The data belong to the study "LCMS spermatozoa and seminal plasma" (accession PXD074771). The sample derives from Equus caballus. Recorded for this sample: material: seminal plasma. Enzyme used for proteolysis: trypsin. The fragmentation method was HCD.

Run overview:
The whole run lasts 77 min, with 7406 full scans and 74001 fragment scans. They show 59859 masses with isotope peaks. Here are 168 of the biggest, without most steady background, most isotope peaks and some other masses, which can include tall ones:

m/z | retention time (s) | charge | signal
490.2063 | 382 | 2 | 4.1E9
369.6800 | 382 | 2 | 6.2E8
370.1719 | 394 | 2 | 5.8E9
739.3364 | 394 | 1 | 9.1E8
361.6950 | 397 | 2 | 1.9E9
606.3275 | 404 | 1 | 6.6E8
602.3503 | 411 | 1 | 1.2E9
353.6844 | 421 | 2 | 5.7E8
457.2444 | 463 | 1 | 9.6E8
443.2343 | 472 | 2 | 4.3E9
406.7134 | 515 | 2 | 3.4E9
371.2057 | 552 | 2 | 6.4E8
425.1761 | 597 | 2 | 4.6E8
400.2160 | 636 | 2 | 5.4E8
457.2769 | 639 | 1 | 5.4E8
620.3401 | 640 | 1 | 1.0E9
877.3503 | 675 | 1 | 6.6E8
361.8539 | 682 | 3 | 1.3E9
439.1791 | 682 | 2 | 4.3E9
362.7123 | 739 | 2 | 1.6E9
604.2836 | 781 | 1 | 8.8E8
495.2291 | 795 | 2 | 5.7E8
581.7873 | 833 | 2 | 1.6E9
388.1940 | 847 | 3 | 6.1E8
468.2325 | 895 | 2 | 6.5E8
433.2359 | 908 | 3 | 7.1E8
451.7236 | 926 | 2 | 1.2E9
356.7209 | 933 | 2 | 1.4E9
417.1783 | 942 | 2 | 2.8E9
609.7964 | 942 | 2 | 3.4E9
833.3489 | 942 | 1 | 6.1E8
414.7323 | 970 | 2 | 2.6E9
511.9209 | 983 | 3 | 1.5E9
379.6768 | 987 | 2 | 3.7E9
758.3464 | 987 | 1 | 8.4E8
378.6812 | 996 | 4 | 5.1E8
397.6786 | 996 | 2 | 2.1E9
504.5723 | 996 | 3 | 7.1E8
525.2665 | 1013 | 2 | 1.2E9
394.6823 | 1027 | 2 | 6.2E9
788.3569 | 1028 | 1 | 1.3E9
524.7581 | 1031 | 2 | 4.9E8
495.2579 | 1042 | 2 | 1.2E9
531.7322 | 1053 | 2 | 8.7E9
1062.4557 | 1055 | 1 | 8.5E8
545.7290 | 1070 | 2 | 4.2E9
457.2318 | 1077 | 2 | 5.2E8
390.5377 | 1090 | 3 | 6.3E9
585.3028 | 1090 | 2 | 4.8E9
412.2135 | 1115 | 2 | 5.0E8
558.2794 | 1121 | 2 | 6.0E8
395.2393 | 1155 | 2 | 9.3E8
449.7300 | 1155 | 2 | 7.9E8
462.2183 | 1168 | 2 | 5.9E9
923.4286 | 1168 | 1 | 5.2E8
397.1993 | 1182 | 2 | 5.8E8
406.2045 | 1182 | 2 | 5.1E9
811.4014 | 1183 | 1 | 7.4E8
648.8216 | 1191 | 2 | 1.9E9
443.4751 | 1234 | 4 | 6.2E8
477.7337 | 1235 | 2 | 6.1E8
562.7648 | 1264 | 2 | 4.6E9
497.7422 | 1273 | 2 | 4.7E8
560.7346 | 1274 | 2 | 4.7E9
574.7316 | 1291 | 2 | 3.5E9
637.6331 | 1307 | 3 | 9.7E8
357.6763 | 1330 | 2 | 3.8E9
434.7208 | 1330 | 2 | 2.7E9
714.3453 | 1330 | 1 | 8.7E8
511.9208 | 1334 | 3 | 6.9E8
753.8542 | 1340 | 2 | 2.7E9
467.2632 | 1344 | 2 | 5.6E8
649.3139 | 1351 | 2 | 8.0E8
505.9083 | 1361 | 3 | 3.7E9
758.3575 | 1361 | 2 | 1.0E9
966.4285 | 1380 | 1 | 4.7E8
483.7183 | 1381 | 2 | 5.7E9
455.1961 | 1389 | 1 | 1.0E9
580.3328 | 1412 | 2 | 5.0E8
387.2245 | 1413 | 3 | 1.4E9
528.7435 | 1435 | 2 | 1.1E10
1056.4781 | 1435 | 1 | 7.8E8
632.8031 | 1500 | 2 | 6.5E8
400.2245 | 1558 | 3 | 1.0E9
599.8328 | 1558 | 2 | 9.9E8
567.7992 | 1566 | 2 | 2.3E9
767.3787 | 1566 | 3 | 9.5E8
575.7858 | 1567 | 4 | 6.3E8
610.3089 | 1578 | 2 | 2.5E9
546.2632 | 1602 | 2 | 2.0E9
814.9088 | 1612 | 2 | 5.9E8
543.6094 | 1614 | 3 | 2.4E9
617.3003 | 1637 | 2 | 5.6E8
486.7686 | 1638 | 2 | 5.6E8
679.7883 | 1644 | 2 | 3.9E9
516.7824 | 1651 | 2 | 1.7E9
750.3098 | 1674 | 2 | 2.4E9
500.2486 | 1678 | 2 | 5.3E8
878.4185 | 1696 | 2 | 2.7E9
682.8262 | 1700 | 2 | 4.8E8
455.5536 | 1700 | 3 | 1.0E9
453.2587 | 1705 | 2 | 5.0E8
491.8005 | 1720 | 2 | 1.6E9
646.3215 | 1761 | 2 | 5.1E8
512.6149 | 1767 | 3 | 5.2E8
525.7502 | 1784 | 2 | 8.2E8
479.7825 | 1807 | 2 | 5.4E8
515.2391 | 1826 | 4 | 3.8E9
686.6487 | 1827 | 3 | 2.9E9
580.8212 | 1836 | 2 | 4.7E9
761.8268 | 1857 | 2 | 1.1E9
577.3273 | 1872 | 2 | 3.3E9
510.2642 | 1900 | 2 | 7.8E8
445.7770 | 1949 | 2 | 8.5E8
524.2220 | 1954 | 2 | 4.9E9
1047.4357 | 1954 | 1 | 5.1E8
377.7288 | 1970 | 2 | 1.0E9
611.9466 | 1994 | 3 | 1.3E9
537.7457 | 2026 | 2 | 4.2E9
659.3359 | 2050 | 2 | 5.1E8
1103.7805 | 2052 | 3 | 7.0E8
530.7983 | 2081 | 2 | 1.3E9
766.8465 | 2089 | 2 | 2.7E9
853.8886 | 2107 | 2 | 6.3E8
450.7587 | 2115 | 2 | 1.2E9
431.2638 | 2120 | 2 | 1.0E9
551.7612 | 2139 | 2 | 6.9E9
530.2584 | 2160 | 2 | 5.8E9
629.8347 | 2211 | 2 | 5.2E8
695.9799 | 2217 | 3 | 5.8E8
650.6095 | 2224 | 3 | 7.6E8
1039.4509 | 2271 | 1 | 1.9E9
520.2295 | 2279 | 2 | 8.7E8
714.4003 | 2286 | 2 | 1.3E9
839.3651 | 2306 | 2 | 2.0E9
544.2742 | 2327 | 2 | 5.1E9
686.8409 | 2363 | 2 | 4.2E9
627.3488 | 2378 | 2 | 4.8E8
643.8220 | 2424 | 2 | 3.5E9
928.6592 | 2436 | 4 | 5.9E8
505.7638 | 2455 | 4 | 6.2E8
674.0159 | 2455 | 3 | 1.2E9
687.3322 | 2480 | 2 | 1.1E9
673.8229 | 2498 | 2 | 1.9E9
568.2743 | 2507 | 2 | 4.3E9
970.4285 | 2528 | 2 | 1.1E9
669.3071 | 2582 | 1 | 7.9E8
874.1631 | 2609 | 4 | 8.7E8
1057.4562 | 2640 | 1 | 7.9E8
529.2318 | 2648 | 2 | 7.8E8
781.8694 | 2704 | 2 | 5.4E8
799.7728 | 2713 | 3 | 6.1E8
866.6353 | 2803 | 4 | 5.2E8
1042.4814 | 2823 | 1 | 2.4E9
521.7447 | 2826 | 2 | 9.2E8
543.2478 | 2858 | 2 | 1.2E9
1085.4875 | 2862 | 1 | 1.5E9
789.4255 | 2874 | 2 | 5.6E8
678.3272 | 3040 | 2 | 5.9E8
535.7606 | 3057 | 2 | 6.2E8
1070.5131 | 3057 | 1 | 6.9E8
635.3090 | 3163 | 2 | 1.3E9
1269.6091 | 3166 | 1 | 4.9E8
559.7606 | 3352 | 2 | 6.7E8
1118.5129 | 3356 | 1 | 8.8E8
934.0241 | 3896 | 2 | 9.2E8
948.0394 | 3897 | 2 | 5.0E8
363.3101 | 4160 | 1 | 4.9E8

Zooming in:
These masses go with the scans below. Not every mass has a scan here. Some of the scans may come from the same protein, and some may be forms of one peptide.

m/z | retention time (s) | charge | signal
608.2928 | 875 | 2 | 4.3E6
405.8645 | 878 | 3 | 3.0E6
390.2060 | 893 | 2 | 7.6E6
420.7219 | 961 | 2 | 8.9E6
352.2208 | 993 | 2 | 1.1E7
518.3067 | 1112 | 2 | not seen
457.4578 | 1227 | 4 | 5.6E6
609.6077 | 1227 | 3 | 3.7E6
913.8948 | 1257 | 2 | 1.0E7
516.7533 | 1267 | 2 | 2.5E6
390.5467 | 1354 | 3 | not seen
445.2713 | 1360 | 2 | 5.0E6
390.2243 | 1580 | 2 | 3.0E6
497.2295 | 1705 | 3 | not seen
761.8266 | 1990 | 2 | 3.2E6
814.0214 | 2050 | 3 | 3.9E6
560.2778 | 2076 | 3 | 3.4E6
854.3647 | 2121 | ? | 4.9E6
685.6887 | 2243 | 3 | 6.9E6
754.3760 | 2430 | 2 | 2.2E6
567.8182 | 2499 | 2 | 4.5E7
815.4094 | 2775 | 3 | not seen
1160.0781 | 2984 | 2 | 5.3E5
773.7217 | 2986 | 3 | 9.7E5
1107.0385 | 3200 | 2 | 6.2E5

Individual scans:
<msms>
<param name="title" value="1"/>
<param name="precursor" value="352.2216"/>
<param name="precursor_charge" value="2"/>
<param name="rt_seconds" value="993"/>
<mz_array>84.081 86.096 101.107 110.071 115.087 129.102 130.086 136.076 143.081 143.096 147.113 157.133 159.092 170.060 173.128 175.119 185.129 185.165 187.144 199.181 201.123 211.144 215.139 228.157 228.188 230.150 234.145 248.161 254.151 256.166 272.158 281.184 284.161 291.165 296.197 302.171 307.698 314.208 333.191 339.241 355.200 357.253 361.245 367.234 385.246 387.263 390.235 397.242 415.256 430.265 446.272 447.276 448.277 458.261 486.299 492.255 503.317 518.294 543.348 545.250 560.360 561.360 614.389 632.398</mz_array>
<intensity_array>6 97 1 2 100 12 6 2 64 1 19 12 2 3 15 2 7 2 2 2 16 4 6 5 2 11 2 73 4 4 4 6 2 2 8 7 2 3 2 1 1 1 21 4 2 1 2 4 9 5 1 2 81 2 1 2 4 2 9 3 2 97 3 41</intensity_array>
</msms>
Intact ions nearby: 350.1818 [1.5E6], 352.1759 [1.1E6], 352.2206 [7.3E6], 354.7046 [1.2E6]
Best candidate: AAITSLK
Chance of being right: 0.50
Next best: none
Fragment matches:
ion	m/z
y1+	147.113
y4+	448.277
y5+	561.360
y5++	281.184
y6+	632.398
b2+	143.081
b3+	256.166
y1-H2O+	129.102
y1-NH3+	130.086
y4-H2O+	430.265
y5-H2O+	543.348
y6-H2O+	614.389
y6-H2O++	307.698
a2+	115.087
AI-CO internal	157.133
SL-CO internal	173.128
AI internal	185.129
IT-CO internal	187.144
SL internal	201.123
IT internal	215.139
ITS-H2O internal	284.161
ITS internal	302.171
ITSL internal	415.256
immonium K-NH3	84.081
immonium L/I	86.096
immonium K	101.107

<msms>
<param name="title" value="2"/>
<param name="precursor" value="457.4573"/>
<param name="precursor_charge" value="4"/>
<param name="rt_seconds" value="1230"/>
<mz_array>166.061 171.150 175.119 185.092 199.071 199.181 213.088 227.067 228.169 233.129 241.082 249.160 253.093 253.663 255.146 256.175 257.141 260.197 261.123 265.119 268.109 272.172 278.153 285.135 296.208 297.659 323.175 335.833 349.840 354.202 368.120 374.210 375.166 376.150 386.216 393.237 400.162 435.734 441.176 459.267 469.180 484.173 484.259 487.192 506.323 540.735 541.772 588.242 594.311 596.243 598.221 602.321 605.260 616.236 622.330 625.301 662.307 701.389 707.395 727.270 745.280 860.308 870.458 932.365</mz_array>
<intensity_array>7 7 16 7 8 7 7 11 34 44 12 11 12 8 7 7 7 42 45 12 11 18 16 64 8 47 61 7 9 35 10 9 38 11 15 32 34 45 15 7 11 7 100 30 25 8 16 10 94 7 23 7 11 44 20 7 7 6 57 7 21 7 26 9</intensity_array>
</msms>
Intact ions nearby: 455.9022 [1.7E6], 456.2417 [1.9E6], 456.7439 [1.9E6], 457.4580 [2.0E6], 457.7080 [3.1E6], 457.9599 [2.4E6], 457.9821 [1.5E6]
Best candidate: FHDSEEDPYLHANPR
Chance of being right: 0.99
Next best: none
Fragment matches:
ion	m/z
y1+	175.119
y2+	272.172
y3+	386.216
y5+	594.311
y5++	297.659
y6+	707.395
y6++	354.202
y7+	870.458
y7++	435.734
y8++	484.259
y8+++	323.175
y9++	541.772
b2+	285.135
b3+	400.162
b4+	487.192
b5+	616.236
b6+	745.280
b7+	860.308
y2-NH3+	255.146
y11-NH3++	662.307
b4-H2O+	469.180
b5-H2O+	598.221
b6-H2O+	727.270
a2+	257.141
a5+	588.242
DP-CO internal	185.092
DP internal	213.088
PY-CO internal	233.129
HD internal	253.093
PY internal	261.123
PYL internal	374.210
DPY internal	376.150

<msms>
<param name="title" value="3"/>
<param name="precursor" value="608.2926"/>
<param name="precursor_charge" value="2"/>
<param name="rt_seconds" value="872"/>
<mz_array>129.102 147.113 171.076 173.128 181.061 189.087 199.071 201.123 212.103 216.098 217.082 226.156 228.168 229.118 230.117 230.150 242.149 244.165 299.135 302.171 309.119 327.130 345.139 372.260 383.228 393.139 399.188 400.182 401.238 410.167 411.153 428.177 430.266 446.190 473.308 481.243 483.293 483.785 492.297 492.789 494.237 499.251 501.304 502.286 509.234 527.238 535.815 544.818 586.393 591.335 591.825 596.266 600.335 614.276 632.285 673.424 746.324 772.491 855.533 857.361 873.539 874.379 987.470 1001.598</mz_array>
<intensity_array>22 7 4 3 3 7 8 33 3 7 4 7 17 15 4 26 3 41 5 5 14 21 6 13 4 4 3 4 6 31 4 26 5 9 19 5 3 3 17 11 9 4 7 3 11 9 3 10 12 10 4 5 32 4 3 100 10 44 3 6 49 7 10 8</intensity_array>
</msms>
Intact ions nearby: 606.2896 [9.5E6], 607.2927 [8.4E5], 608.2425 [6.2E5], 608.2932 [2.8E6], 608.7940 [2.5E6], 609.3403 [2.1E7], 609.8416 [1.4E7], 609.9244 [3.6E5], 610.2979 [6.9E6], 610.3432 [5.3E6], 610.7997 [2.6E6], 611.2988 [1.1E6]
Best candidate: DILQNC(cam)HTSK
Chance of being right: 0.90
Next best: none
Fragment matches:
ion	m/z
y1+	147.113
y5+	632.285
y6+	746.324
y7+	874.379
y8+	987.470
y8++	494.237
b2+	229.118
y1-H2O+	129.102
y5-H2O+	614.276
y7-NH3+	857.361
a2+	201.123

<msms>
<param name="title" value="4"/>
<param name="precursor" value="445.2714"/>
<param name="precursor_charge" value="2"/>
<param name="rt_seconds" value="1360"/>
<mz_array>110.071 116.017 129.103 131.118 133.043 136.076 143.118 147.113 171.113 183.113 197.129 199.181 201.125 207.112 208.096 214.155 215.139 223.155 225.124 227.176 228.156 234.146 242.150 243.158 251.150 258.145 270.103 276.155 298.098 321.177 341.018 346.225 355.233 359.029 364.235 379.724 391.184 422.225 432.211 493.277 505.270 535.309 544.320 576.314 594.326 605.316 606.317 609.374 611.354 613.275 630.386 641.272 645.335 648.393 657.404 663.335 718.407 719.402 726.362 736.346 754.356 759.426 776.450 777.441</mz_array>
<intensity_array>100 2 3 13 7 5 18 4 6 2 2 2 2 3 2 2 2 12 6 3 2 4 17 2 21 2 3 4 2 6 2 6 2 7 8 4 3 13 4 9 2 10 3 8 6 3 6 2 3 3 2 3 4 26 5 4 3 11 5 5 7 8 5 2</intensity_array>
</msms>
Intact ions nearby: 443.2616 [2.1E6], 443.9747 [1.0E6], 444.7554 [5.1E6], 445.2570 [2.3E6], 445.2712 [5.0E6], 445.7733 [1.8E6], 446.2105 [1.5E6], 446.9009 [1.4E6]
Best candidate: LQLITSSK
Chance of being right: 0.99
Next best: none
Fragment matches:
ion	m/z
y1+	147.113
y2+	234.146
y3+	321.177
y4+	422.225
y5+	535.309
y6+	648.393
y7+	776.450
b2+	242.150
b3+	355.233
y1-H2O+	129.103
y6-H2O+	630.386
y7-NH3+	759.426
y7-H2O++	379.724
b2-NH3+	225.124
a2+	214.155

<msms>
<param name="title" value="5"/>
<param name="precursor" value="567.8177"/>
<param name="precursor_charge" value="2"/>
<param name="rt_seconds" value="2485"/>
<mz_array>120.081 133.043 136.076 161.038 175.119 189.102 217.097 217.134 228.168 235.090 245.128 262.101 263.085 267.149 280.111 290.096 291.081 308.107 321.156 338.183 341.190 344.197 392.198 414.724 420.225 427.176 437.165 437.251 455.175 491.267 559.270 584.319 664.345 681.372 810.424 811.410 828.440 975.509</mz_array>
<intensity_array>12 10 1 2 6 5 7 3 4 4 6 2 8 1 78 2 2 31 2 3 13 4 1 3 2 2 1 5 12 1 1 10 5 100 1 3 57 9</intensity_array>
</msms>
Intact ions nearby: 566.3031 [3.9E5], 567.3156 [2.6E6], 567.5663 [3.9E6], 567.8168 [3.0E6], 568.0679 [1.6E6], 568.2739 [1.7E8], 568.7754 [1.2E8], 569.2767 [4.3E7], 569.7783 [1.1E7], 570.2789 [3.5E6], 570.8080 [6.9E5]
Best candidate: KVPEPQPPSR
Chance of being right: 0.80
Next best: none
Fragment matches:
ion	m/z
y1+	175.119
y5+	584.319
y6+	681.372
y6++	341.190
y7+	810.424
b2+	228.168
b8++	437.251
y2-NH3+	245.128
y6-NH3+	664.345
PQPP internal	420.225

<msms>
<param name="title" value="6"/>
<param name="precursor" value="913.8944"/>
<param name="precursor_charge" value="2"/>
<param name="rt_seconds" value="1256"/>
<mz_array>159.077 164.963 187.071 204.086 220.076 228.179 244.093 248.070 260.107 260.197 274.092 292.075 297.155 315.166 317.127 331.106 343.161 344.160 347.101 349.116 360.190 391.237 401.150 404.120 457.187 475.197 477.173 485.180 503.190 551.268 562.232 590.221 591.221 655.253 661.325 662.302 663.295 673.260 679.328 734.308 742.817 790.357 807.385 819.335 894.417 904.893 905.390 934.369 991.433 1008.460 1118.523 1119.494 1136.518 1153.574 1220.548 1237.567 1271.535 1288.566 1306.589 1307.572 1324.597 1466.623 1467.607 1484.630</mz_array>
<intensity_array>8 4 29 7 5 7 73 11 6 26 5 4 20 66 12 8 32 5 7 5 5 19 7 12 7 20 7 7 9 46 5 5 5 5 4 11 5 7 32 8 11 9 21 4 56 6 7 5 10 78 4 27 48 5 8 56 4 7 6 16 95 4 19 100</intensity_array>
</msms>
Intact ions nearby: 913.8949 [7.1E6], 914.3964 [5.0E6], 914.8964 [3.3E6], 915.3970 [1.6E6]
Best candidate: GEGVC(cam)STQNSQQC(cam)MLK
Chance of being right: 0.99
Next best: none
Fragment matches:
ion	m/z
y2+	260.197
y3+	391.237
y4+	551.268
y5+	679.328
y6+	807.385
y7+	894.417
y8+	1008.460
y9+	1136.518
y10+	1237.567
y11+	1324.597
y12+	1484.630
y12++	742.817
b2+	187.071
b3+	244.093
b4+	343.161
b5+	503.190
b6+	590.221
b8+	819.335
y5-NH3+	662.302
y6-NH3+	790.357
y8-NH3+	991.433
y9-NH3+	1119.494
y10-NH3+	1220.548
y11-H2O+	1306.589
y11-NH3+	1307.572
y12-H2O+	1466.623
y12-NH3+	1467.607
y12-NH3++	734.308
b5-H2O+	485.180
b7-H2O+	673.260
a2+	159.077
a4+	315.166
a5+	475.197
a6+	562.232
parent-H2O++	904.893
parent-NH3++	905.390
C(cam)S-CO internal	220.076
C(cam)S internal	248.070
VC(cam) internal	260.107
GVC(cam) internal	317.127
C(cam)ST-H2O internal	331.106
C(cam)ST internal	349.116
C(cam)STQ internal	477.173

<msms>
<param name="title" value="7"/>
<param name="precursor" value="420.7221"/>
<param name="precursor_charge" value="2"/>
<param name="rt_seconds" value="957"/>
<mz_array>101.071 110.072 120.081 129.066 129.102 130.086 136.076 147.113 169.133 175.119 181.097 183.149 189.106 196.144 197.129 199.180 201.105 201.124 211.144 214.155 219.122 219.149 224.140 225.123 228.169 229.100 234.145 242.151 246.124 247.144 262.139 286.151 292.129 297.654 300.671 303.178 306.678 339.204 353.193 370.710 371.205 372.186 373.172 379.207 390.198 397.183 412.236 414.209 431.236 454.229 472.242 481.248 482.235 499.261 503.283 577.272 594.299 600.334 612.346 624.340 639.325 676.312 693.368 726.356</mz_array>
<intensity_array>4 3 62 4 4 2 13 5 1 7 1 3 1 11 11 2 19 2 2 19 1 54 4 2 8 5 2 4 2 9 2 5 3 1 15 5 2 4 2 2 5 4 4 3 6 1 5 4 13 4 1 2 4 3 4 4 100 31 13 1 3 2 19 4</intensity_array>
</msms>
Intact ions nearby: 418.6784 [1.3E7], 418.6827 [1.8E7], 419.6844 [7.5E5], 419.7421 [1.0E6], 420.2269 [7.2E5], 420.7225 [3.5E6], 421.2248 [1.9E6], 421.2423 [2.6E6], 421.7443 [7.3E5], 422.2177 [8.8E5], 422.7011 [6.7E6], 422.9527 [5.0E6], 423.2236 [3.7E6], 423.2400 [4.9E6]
Best candidate: unidentified

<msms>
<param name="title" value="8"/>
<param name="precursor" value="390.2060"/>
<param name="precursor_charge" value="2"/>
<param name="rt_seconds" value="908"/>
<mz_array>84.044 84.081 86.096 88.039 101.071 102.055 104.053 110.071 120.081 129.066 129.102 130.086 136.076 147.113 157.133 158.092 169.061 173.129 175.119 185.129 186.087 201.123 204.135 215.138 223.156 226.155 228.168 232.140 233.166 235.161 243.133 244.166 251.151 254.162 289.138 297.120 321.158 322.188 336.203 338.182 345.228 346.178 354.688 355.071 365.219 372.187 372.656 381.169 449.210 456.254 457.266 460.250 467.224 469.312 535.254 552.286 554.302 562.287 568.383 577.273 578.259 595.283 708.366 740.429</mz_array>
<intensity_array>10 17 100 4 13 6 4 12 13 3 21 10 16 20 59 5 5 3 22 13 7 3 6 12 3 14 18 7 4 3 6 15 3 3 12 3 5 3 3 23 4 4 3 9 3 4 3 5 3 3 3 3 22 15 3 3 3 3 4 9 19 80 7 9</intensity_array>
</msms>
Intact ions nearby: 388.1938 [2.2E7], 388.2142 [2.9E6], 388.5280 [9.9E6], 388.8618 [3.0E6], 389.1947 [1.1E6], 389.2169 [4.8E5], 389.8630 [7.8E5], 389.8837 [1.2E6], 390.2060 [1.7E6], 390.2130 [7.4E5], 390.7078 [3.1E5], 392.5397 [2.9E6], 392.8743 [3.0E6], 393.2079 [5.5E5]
Best candidate: AIGGGNYK
Chance of being right: 0.75
Next best: none
Fragment matches:
ion	m/z
y1+	147.113
y6+	595.283
y7+	708.366
y7++	354.688
b2+	185.129
y1-H2O+	129.102
y1-NH3+	130.086
y6-NH3+	578.259
y7-NH3++	346.178
b5-H2O+	338.182
a2+	157.133
immonium K-NH3	84.081
immonium L/I	86.096
immonium Y	136.076

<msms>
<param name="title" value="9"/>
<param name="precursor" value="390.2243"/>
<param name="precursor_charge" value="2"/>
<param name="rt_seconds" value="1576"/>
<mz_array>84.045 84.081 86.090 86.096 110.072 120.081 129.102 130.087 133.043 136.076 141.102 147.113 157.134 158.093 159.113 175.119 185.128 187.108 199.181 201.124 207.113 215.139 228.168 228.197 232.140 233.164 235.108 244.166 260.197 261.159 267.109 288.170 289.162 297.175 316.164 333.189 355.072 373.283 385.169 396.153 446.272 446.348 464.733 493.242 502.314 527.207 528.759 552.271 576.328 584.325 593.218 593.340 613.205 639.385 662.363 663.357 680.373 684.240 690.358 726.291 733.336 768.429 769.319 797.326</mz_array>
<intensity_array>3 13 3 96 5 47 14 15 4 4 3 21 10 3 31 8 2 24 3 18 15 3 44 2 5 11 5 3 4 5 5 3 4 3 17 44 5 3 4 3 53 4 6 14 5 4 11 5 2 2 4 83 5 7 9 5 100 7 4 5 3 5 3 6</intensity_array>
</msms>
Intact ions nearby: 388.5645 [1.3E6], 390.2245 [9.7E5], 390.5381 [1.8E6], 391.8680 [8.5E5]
Best candidate: VSFLTGR
Chance of being right: 0.99
Next best: none
Fragment matches:
ion	m/z
y1+	175.119
y2+	232.140
y3+	333.189
y4+	446.272
y5+	593.340
y5++	297.175
y6+	680.373
b2+	187.108
y1-NH3+	158.093
y5-H2O++	288.170
y6-H2O+	662.363
b3-H2O+	316.164
a2+	159.113
SF-CO internal	207.113
LT internal	215.139
FL-CO internal	233.164
SF internal	235.108
FL internal	261.159
immonium L/I	86.096
immonium F	120.081
Apparently also in the isolation window: IAGC(cam)EHELLK, charge 3, m/z 390.54; its peaks: y1+ 147.113, b2+ 185.128, y2+ 260.197, y3+ 373.283, y5+ 639.385, y6+ 768.429, b7+ 797.326

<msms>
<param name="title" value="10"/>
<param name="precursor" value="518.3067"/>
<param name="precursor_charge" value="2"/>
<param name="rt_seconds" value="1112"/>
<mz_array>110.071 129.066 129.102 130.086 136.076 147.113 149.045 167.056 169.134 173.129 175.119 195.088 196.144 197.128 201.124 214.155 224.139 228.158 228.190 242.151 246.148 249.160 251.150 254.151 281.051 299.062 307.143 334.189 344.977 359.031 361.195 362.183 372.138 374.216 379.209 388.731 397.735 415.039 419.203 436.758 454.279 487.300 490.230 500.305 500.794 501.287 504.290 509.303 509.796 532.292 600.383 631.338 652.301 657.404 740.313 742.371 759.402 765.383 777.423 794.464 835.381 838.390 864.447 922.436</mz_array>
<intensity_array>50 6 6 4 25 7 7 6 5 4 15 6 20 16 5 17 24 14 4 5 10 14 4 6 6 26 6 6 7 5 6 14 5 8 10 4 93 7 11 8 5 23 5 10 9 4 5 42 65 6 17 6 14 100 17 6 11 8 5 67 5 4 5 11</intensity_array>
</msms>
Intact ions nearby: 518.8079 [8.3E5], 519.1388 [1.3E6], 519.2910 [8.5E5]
Best candidate: QLHGLLQAR
Chance of being right: 0.99
Next best: none
Fragment matches:
ion	m/z
y1+	175.119
y3+	374.216
y4+	487.300
y5+	600.383
y6+	657.404
y7+	794.464
y7++	397.735
y8++	454.279
b2+	242.151
b3+	379.209
b2-H2O+	224.139
b3-H2O+	361.195
b3-NH3+	362.183
b4-NH3+	419.203
b5-NH3+	532.292
a2+	214.155
parent-H2O++	509.303
parent-NH3++	509.796
HG internal	195.088
LH internal	251.150
immonium H	110.071

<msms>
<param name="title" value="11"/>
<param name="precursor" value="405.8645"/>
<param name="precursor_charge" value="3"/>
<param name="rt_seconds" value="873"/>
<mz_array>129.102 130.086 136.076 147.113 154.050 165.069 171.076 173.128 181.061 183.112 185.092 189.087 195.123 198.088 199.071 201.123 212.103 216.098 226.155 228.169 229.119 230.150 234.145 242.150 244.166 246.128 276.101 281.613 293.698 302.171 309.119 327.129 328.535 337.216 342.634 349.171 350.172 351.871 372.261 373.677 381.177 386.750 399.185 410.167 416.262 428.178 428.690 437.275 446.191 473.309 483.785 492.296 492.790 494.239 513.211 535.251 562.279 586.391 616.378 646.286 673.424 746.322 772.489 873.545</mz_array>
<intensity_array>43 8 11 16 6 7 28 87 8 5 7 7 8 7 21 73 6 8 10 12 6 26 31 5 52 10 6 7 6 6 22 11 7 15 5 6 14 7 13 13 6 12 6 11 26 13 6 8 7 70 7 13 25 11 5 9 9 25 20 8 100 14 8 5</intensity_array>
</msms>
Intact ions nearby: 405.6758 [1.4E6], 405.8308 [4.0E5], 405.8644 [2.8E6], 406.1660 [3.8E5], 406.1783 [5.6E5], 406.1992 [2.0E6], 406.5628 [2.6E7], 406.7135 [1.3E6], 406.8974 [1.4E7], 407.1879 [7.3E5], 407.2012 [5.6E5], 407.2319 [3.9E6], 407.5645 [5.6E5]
The same neutral mass as scan 3, in a different charge state and at about the same time. The peaks in common include that scan's b2+, y1+, y6+ and y8++.
Best candidate: DILQNC(cam)HTSK
Chance of being right: 0.90
Next best: none
Fragment matches:
ion	m/z
y1+	147.113
y2+	234.145
y6+	746.322
y8++	494.239
b2+	229.119
y1-H2O+	129.102
y1-NH3+	130.086
y7-H2O++	428.690
a2+	201.123
Apparently also in the isolation window: ESQTVSITKPK, charge 3, m/z 406.56; its peaks: y2+ 244.166, y3+ 372.261, b4+ 446.191, y4+ 473.309, y5+ 586.391, y6+ 673.424, y7+ 772.489, y8+ 873.545

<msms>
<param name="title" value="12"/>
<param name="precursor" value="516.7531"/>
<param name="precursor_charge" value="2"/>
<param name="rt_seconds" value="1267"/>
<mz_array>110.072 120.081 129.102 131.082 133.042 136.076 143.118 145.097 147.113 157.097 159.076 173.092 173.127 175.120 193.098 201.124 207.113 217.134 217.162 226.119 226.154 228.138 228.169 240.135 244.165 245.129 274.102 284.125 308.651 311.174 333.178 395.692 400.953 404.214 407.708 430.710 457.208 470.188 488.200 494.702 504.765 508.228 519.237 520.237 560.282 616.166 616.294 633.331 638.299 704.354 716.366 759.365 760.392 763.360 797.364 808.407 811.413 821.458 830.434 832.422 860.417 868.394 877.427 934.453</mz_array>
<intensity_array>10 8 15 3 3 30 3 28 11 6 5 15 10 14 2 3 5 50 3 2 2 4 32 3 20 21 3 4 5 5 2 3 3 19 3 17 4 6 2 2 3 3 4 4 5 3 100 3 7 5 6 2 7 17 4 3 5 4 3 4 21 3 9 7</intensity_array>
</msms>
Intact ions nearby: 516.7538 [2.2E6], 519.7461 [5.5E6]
Best candidate: TAPFPDAGEK
Chance of being right: 0.99
Next best: none
Fragment matches:
ion	m/z
y1+	147.113
y3+	333.178
y4+	404.214
y5+	519.237
y6+	616.294
y6++	308.651
y7+	763.360
y8+	860.417
y8++	430.710
b2+	173.092
y1-H2O+	129.102
b9-H2O+	868.394
a2+	145.097
PF-CO internal	217.134
PF internal	245.129
PDA internal	284.125
PFPD internal	457.208
PDAGE internal	470.188
immonium F	120.081

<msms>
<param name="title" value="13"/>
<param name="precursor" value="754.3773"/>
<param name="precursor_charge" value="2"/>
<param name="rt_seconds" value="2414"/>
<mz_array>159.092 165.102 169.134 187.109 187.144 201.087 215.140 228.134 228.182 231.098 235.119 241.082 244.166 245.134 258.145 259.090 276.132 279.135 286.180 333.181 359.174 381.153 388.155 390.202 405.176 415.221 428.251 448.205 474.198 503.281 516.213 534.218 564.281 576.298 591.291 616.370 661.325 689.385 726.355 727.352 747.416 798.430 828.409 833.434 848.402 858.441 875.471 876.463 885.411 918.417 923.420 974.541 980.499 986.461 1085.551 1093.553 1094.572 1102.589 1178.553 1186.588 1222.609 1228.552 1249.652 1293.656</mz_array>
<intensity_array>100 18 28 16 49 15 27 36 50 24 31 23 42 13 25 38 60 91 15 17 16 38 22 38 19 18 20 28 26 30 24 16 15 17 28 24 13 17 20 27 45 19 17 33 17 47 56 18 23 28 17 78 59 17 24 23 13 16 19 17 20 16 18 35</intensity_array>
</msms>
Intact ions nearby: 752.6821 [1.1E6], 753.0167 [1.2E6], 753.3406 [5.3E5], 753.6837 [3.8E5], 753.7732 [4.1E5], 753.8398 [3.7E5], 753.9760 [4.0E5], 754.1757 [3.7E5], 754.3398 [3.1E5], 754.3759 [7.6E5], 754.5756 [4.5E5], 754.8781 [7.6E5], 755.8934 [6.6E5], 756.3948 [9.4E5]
Best candidate: EEFQVQMLLNEK
Chance of being right: 0.99
Next best: none
Fragment matches:
ion	m/z
y3+	390.202
y4+	503.281
y5+	616.370
y6+	747.416
y7+	875.471
y8+	974.541
y9+	1102.589
y10+	1249.652
b2+	259.090
b4+	534.218
y2-H2O+	258.145
y7-NH3+	858.441
y9-NH3+	1085.551
b2-H2O+	241.082
b3-H2O+	388.155
b4-H2O+	516.213
a2+	231.098
VQM internal	359.174
EFQ internal	405.176

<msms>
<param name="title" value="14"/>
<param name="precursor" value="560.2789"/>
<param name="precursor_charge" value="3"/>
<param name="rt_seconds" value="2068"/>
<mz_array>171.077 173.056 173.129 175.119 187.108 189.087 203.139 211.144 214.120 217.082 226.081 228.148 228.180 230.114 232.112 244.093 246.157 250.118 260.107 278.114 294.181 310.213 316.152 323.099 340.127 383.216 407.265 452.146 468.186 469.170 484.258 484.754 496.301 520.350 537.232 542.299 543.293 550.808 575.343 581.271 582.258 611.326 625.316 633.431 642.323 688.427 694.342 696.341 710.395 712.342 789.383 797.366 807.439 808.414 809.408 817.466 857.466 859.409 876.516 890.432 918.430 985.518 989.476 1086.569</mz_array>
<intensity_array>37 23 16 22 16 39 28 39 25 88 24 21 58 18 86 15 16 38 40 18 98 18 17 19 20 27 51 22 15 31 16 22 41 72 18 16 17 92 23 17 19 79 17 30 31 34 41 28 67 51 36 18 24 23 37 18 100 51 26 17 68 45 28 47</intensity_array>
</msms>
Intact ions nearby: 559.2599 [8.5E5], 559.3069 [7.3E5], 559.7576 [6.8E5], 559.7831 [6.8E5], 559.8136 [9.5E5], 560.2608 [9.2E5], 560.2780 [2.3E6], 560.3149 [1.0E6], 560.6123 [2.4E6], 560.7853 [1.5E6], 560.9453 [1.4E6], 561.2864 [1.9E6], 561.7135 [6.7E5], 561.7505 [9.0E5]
Best candidate: TDVNYTQFVDLHAR
Chance of being right: 0.99
Next best: none
Fragment matches:
ion	m/z
y1+	175.119
y2+	246.157
y3+	383.216
y4+	496.301
y5+	611.326
y6+	710.395
y7+	857.466
y8+	985.518
y9+	1086.569
y10++	625.316
y13++	789.383
b2+	217.082
b3+	316.152
y8-H2O++	484.258
y8-NH3++	484.754
a2+	189.087
Apparently also in the isolation window: QNNEILLFK, charge 2, m/z 559.81; its peaks: y2+ 294.181, y3+ 407.265, y4+ 520.350, y5+ 633.431, y7+ 876.516

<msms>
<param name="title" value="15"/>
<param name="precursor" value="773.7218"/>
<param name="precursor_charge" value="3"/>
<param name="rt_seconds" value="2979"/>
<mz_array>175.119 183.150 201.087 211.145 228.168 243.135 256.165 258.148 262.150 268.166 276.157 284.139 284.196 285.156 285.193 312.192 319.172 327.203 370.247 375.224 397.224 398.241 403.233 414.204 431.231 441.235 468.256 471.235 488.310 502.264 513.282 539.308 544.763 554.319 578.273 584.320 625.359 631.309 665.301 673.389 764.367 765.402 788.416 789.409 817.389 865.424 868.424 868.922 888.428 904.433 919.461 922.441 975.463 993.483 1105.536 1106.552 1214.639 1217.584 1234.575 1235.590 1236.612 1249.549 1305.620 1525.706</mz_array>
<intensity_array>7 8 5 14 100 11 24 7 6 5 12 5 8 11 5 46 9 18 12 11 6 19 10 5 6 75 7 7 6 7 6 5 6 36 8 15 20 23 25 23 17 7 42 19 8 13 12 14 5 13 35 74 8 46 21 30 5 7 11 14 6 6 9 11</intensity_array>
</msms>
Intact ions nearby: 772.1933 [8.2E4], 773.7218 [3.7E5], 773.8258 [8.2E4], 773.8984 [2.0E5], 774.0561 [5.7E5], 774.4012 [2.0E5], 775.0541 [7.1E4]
Best candidate: AALAAWPLGYAEWMDGQLVEK
Chance of being right: 0.99
Next best: none
Fragment matches:
ion	m/z
y2+	276.157
y3+	375.224
y4+	488.310
y6+	673.389
y7+	788.416
y8+	919.461
y9+	1105.536
y10+	1234.575
y11+	1305.620
y13+	1525.706
y15++	868.424
b3+	256.165
b4+	327.203
b5+	398.241
b6+	584.320
b12+	1214.639
y2-H2O+	258.148
y9-NH3++	544.763
a3+	228.168
a5+	370.247
PLG internal	268.166
WPL internal	397.224
PLGY internal	431.231
PLGYA internal	502.264
PLGYAE internal	631.309
y15++ isotope	868.922

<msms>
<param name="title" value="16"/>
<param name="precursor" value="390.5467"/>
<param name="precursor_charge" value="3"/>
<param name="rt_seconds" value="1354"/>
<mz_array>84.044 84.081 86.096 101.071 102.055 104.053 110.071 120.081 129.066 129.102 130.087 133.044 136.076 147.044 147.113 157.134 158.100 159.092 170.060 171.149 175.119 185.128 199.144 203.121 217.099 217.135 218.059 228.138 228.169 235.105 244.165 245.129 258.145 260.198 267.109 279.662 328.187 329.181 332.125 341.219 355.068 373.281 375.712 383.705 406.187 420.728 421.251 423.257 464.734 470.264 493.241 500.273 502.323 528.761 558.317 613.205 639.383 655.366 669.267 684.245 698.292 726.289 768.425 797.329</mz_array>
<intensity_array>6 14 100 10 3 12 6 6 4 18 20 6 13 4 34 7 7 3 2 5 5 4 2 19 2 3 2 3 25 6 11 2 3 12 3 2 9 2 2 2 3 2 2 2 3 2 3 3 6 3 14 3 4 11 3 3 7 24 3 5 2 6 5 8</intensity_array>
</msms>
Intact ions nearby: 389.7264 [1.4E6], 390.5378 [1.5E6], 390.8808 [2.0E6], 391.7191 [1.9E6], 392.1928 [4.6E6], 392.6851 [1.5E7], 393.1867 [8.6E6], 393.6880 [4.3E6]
Best candidate: MVVGQPHFVR
Chance of being right: 0.99
Next best: none
Fragment matches:
ion	m/z
y1+	175.119
y3+	421.251
y4+	558.317
y4++	279.662
y5+	655.366
y5++	328.187
y7++	420.728
y8++	470.264
y6-NH3++	383.705
a2+	203.121
immonium Q-NH3	84.044
immonium Q	101.071
immonium M	104.053
immonium H	110.071
immonium F	120.081
Apparently also in the isolation window: IAGC(cam)EHELLK, charge 3, m/z 390.54; its peaks: y1+ 147.113, b2+ 185.128, y2+ 260.198, y3+ 373.281, y4+ 502.323, y5+ 639.383, y6+ 768.425, b7+ 797.329

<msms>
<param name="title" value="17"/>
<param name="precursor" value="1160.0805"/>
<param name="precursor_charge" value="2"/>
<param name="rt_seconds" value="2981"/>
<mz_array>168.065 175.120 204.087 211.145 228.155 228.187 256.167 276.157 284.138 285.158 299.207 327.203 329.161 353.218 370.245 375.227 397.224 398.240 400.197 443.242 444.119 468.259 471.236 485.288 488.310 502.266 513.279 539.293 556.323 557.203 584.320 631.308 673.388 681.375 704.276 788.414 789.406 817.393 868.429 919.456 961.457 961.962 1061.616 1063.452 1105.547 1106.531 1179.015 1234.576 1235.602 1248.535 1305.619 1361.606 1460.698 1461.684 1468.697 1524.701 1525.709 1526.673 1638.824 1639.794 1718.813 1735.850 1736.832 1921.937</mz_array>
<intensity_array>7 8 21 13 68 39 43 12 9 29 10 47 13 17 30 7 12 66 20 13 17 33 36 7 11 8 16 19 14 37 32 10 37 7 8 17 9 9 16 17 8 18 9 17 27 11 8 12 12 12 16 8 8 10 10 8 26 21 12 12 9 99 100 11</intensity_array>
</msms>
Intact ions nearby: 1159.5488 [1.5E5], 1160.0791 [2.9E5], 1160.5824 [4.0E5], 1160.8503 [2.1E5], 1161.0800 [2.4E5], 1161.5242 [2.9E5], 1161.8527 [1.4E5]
The same neutral mass as scan 15, at another charge and at about the same time. The peaks in common include scan 15's y6+, y7+, y8+, y9+, y10+, y11+, y13+ and y15++.
Best candidate: AALAAWPLGYAEWMDGQLVEK
Chance of being right: 0.99
Next best: none
Fragment matches:
ion	m/z
y2+	276.157
y3+	375.227
y4+	488.310
y6+	673.388
y7+	788.414
y8+	919.456
y9+	1105.547
y10+	1234.576
y11+	1305.619
y12+	1468.697
y13+	1525.709
y15+	1735.850
y15++	868.429
y16+	1921.937
y16++	961.457
b3+	256.167
b4+	327.203
b5+	398.240
b6+	584.320
b7+	681.375
y15-NH3+	1718.813
a4+	299.207
a5+	370.245
a6+	556.323
AAW internal	329.161
WPL internal	397.224
AWPL internal	468.259
PLGYA internal	502.266
PLGYAE internal	631.308

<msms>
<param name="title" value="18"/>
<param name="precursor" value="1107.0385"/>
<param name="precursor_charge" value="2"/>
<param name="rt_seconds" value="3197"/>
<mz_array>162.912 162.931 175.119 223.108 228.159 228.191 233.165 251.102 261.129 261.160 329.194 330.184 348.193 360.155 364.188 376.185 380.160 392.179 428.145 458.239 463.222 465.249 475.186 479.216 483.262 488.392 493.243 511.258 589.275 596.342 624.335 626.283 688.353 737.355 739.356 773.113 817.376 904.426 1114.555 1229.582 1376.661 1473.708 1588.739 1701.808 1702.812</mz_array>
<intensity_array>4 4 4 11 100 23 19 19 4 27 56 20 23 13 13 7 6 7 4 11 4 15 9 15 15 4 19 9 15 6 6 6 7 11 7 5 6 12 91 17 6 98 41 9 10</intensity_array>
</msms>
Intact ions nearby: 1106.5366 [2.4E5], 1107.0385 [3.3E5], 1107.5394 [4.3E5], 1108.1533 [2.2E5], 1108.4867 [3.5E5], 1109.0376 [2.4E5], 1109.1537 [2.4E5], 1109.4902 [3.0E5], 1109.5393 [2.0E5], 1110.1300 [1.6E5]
Best candidate: LFSYIDPFDPLSEVMEPGR at M+1
Chance of being right: 0.99
Next best: none
Fragment matches:
ion	m/z
y1+	175.119
y3+	329.194
y4+	458.239
y5+	589.275
y6+	688.353
y7+	817.376
y8+	904.426
y10+	1114.555
y11+	1229.582
y12+	1376.661
y13+	1473.708
y13++	737.355
y14+	1588.739
y15+	1701.808
b2+	261.160
b3+	348.193
b4+	511.258
b5+	624.335
b6+	739.356
b3-H2O+	330.184
b4-H2O+	493.243
a2+	233.165
a4+	483.262
a5+	596.342
SY-CO internal	223.108
SY internal	251.102
DPF internal	360.155
SYI internal	364.188
YID internal	392.179
DPFD internal	475.186
SYID internal	479.216
y15+ isotope	1702.812

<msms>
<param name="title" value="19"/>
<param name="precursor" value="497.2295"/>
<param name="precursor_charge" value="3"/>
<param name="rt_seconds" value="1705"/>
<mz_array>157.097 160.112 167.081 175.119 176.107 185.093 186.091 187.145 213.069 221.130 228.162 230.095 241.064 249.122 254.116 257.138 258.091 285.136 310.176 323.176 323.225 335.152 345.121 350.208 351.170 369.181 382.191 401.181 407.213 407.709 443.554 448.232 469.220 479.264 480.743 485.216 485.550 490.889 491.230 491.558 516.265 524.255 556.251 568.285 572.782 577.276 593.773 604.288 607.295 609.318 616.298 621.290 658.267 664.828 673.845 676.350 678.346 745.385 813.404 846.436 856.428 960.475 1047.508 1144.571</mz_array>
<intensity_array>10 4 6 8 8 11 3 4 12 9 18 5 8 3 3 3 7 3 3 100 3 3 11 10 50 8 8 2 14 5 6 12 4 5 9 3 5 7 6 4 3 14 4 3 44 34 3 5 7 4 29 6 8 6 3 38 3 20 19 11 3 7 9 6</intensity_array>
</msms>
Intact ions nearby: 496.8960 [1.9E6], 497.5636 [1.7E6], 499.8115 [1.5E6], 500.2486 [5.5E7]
Best candidate: C(cam)PSPSFHVELC(cam)R at M+1
Chance of being right: 0.99
Next best: none
Fragment matches:
ion	m/z
y1+	175.119
y2+	335.152
y3+	448.232
y4+	577.276
y5+	676.350
y6+	813.404
y6++	407.213
y7+	960.475
y7++	480.743
y8+	1047.508
y8++	524.255
y9+	1144.571
y9++	572.782
y9+++	382.191
y10++	616.298
y11++	664.828
y11+++	443.554
b2+	258.091
b3+	345.121
y10-H2O++	607.295
b6-H2O+	658.267
a2+	230.095
parent-H2O+++	490.889
PS-CO internal	157.097
PS-H2O internal	167.081
PS internal	185.093
FH-CO internal	257.138
FH internal	285.136
PSFH internal	469.220
HVEL internal	479.264
PSFHV internal	568.285

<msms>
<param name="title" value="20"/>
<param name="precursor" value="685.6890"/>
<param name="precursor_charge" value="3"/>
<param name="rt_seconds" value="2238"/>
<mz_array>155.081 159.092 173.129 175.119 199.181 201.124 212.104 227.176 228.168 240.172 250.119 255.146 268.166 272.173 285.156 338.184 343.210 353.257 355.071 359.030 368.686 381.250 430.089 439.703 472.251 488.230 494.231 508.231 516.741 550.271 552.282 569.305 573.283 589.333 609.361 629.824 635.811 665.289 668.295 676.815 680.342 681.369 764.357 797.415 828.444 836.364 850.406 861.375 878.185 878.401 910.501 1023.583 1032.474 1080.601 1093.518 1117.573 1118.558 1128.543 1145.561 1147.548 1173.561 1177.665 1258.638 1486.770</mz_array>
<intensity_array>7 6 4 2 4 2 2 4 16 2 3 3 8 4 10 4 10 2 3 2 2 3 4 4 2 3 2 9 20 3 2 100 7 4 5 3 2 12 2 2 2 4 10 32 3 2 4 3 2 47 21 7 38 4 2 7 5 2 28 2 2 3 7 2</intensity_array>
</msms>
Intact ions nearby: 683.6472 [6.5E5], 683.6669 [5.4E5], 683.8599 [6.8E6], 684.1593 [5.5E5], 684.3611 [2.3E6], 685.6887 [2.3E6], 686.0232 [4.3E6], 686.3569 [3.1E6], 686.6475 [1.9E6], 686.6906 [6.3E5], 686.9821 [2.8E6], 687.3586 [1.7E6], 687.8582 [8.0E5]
Best candidate: TRYEDVNPGLLLDPEAPR
Chance of being right: 0.99
Next best: none
Fragment matches:
ion	m/z
y1+	175.119
y2+	272.173
y3+	343.210
y4+	472.251
y5+	569.305
y5++	285.156
y7+	797.415
y8+	910.501
y9+	1023.583
y10+	1080.601
y11+	1177.665
y11++	589.333
b5+	665.289
b6+	764.357
b7+	878.401
b7++	439.703
b8++	488.230
b9+	1032.474
b9++	516.741
b10+	1145.561
b10++	573.283
b11+	1258.638
b11++	629.824
y2-NH3+	255.146
y5-NH3+	552.282
b7-NH3+	861.375
b9-NH3++	508.231
a7+	850.406
PG internal	155.081
LL-CO internal	199.181
NP internal	212.104
LL internal	227.176
PGL internal	268.166
PGLL internal	381.250
PGLLLD internal	609.361

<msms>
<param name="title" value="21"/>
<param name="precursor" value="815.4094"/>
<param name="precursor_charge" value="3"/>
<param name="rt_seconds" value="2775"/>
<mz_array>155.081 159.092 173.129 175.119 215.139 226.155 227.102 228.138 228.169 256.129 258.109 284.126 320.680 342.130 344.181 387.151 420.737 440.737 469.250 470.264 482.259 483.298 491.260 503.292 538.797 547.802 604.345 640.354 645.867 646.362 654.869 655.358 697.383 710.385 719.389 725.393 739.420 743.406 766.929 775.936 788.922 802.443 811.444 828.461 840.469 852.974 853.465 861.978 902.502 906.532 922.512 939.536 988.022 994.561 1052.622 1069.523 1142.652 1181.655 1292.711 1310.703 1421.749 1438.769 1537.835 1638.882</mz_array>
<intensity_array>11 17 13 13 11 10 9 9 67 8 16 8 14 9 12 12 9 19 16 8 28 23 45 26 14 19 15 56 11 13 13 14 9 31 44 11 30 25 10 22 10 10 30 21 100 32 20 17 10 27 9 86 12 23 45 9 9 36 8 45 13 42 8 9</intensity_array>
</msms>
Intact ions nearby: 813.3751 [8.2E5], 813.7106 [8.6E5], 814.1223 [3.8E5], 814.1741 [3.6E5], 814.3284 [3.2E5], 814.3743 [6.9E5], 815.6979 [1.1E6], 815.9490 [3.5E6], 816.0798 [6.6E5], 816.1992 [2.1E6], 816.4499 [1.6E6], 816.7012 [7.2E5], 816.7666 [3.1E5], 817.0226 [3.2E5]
Best candidate: GPEDAPDTGYLWHVPLTFITSK
Chance of being right: 0.60
Next best: none
Fragment matches:
ion	m/z
y8+	906.532
y10+	1142.652
y17++	988.022
b2+	155.081
b3+	284.126
y3-H2O++	159.092
y11-H2O+	1310.703
a3+	256.129

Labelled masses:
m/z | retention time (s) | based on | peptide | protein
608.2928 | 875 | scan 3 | DILQNC(cam)HTSK | MINPP1
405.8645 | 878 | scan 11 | DILQNC(cam)HTSK | MINPP1
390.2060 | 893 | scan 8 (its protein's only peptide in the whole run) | AIGGGNYK (uncertain) | DDX1, if the peptide is right (rests on one peptide)
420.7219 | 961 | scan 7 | no label | -
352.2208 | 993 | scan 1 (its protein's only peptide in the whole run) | AAITSLK (only a guess) | WDR3, if the peptide is right (rests on one peptide)
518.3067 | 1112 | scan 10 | QLHGLLQAR | MINPP1
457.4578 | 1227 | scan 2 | FHDSEEDPYLHANPR | IDS
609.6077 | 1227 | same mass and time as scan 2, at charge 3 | FHDSEEDPYLHANPR | IDS
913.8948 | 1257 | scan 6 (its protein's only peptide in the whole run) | GEGVC(cam)STQNSQQC(cam)MLK | ACRV1 (rests on one peptide)
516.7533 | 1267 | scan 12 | TAPFPDAGEK | IDS
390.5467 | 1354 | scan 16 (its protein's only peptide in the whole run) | MVVGQPHFVR | MYO3A (rests on one peptide)
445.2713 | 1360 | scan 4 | LQLITSSK | MINPP1
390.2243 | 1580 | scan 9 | VSFLTGR | IDS
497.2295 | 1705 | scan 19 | C(cam)PSPSFHVELC(cam)R at M+1 | IDS
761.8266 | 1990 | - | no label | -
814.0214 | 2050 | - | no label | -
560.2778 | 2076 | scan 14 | TDVNYTQFVDLHAR | GPX4
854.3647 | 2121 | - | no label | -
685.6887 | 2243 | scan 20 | TRYEDVNPGLLLDPEAPR | MINPP1
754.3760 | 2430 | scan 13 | EEFQVQMLLNEK | MINPP1
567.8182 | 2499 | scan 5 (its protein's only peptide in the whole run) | KVPEPQPPSR (uncertain) | PRRC2B, if the peptide is right (rests on one peptide)
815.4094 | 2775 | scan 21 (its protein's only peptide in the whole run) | GPEDAPDTGYLWHVPLTFITSK (uncertain) | ERAP1, if the peptide is right (rests on one peptide)
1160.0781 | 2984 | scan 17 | AALAAWPLGYAEWMDGQLVEK | MINPP1
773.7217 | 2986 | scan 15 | AALAAWPLGYAEWMDGQLVEK | MINPP1
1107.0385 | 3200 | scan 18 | LFSYIDPFDPLSEVMEPGR at M+1 | IDS

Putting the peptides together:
- Scans 2, 9, 12, 18 and 19: 5 peptides of Iduronate 2-sulfatase (IDS, A0A3Q2I943). These scans cover residues 87-93, 365-393, 420-431 and 442-456 of its 548 residues.
- Scans 3, 4, 10, 11, 13, 15, 17 and 20: 6 peptides of Multiple inositol polyphosphate phosphatase 1 (MINPP1, A0A9L0TIY7). These scans cover residues 52-69, 105-113, 130-150, 178-185, 431-442 and 465-474 of its 559 residues.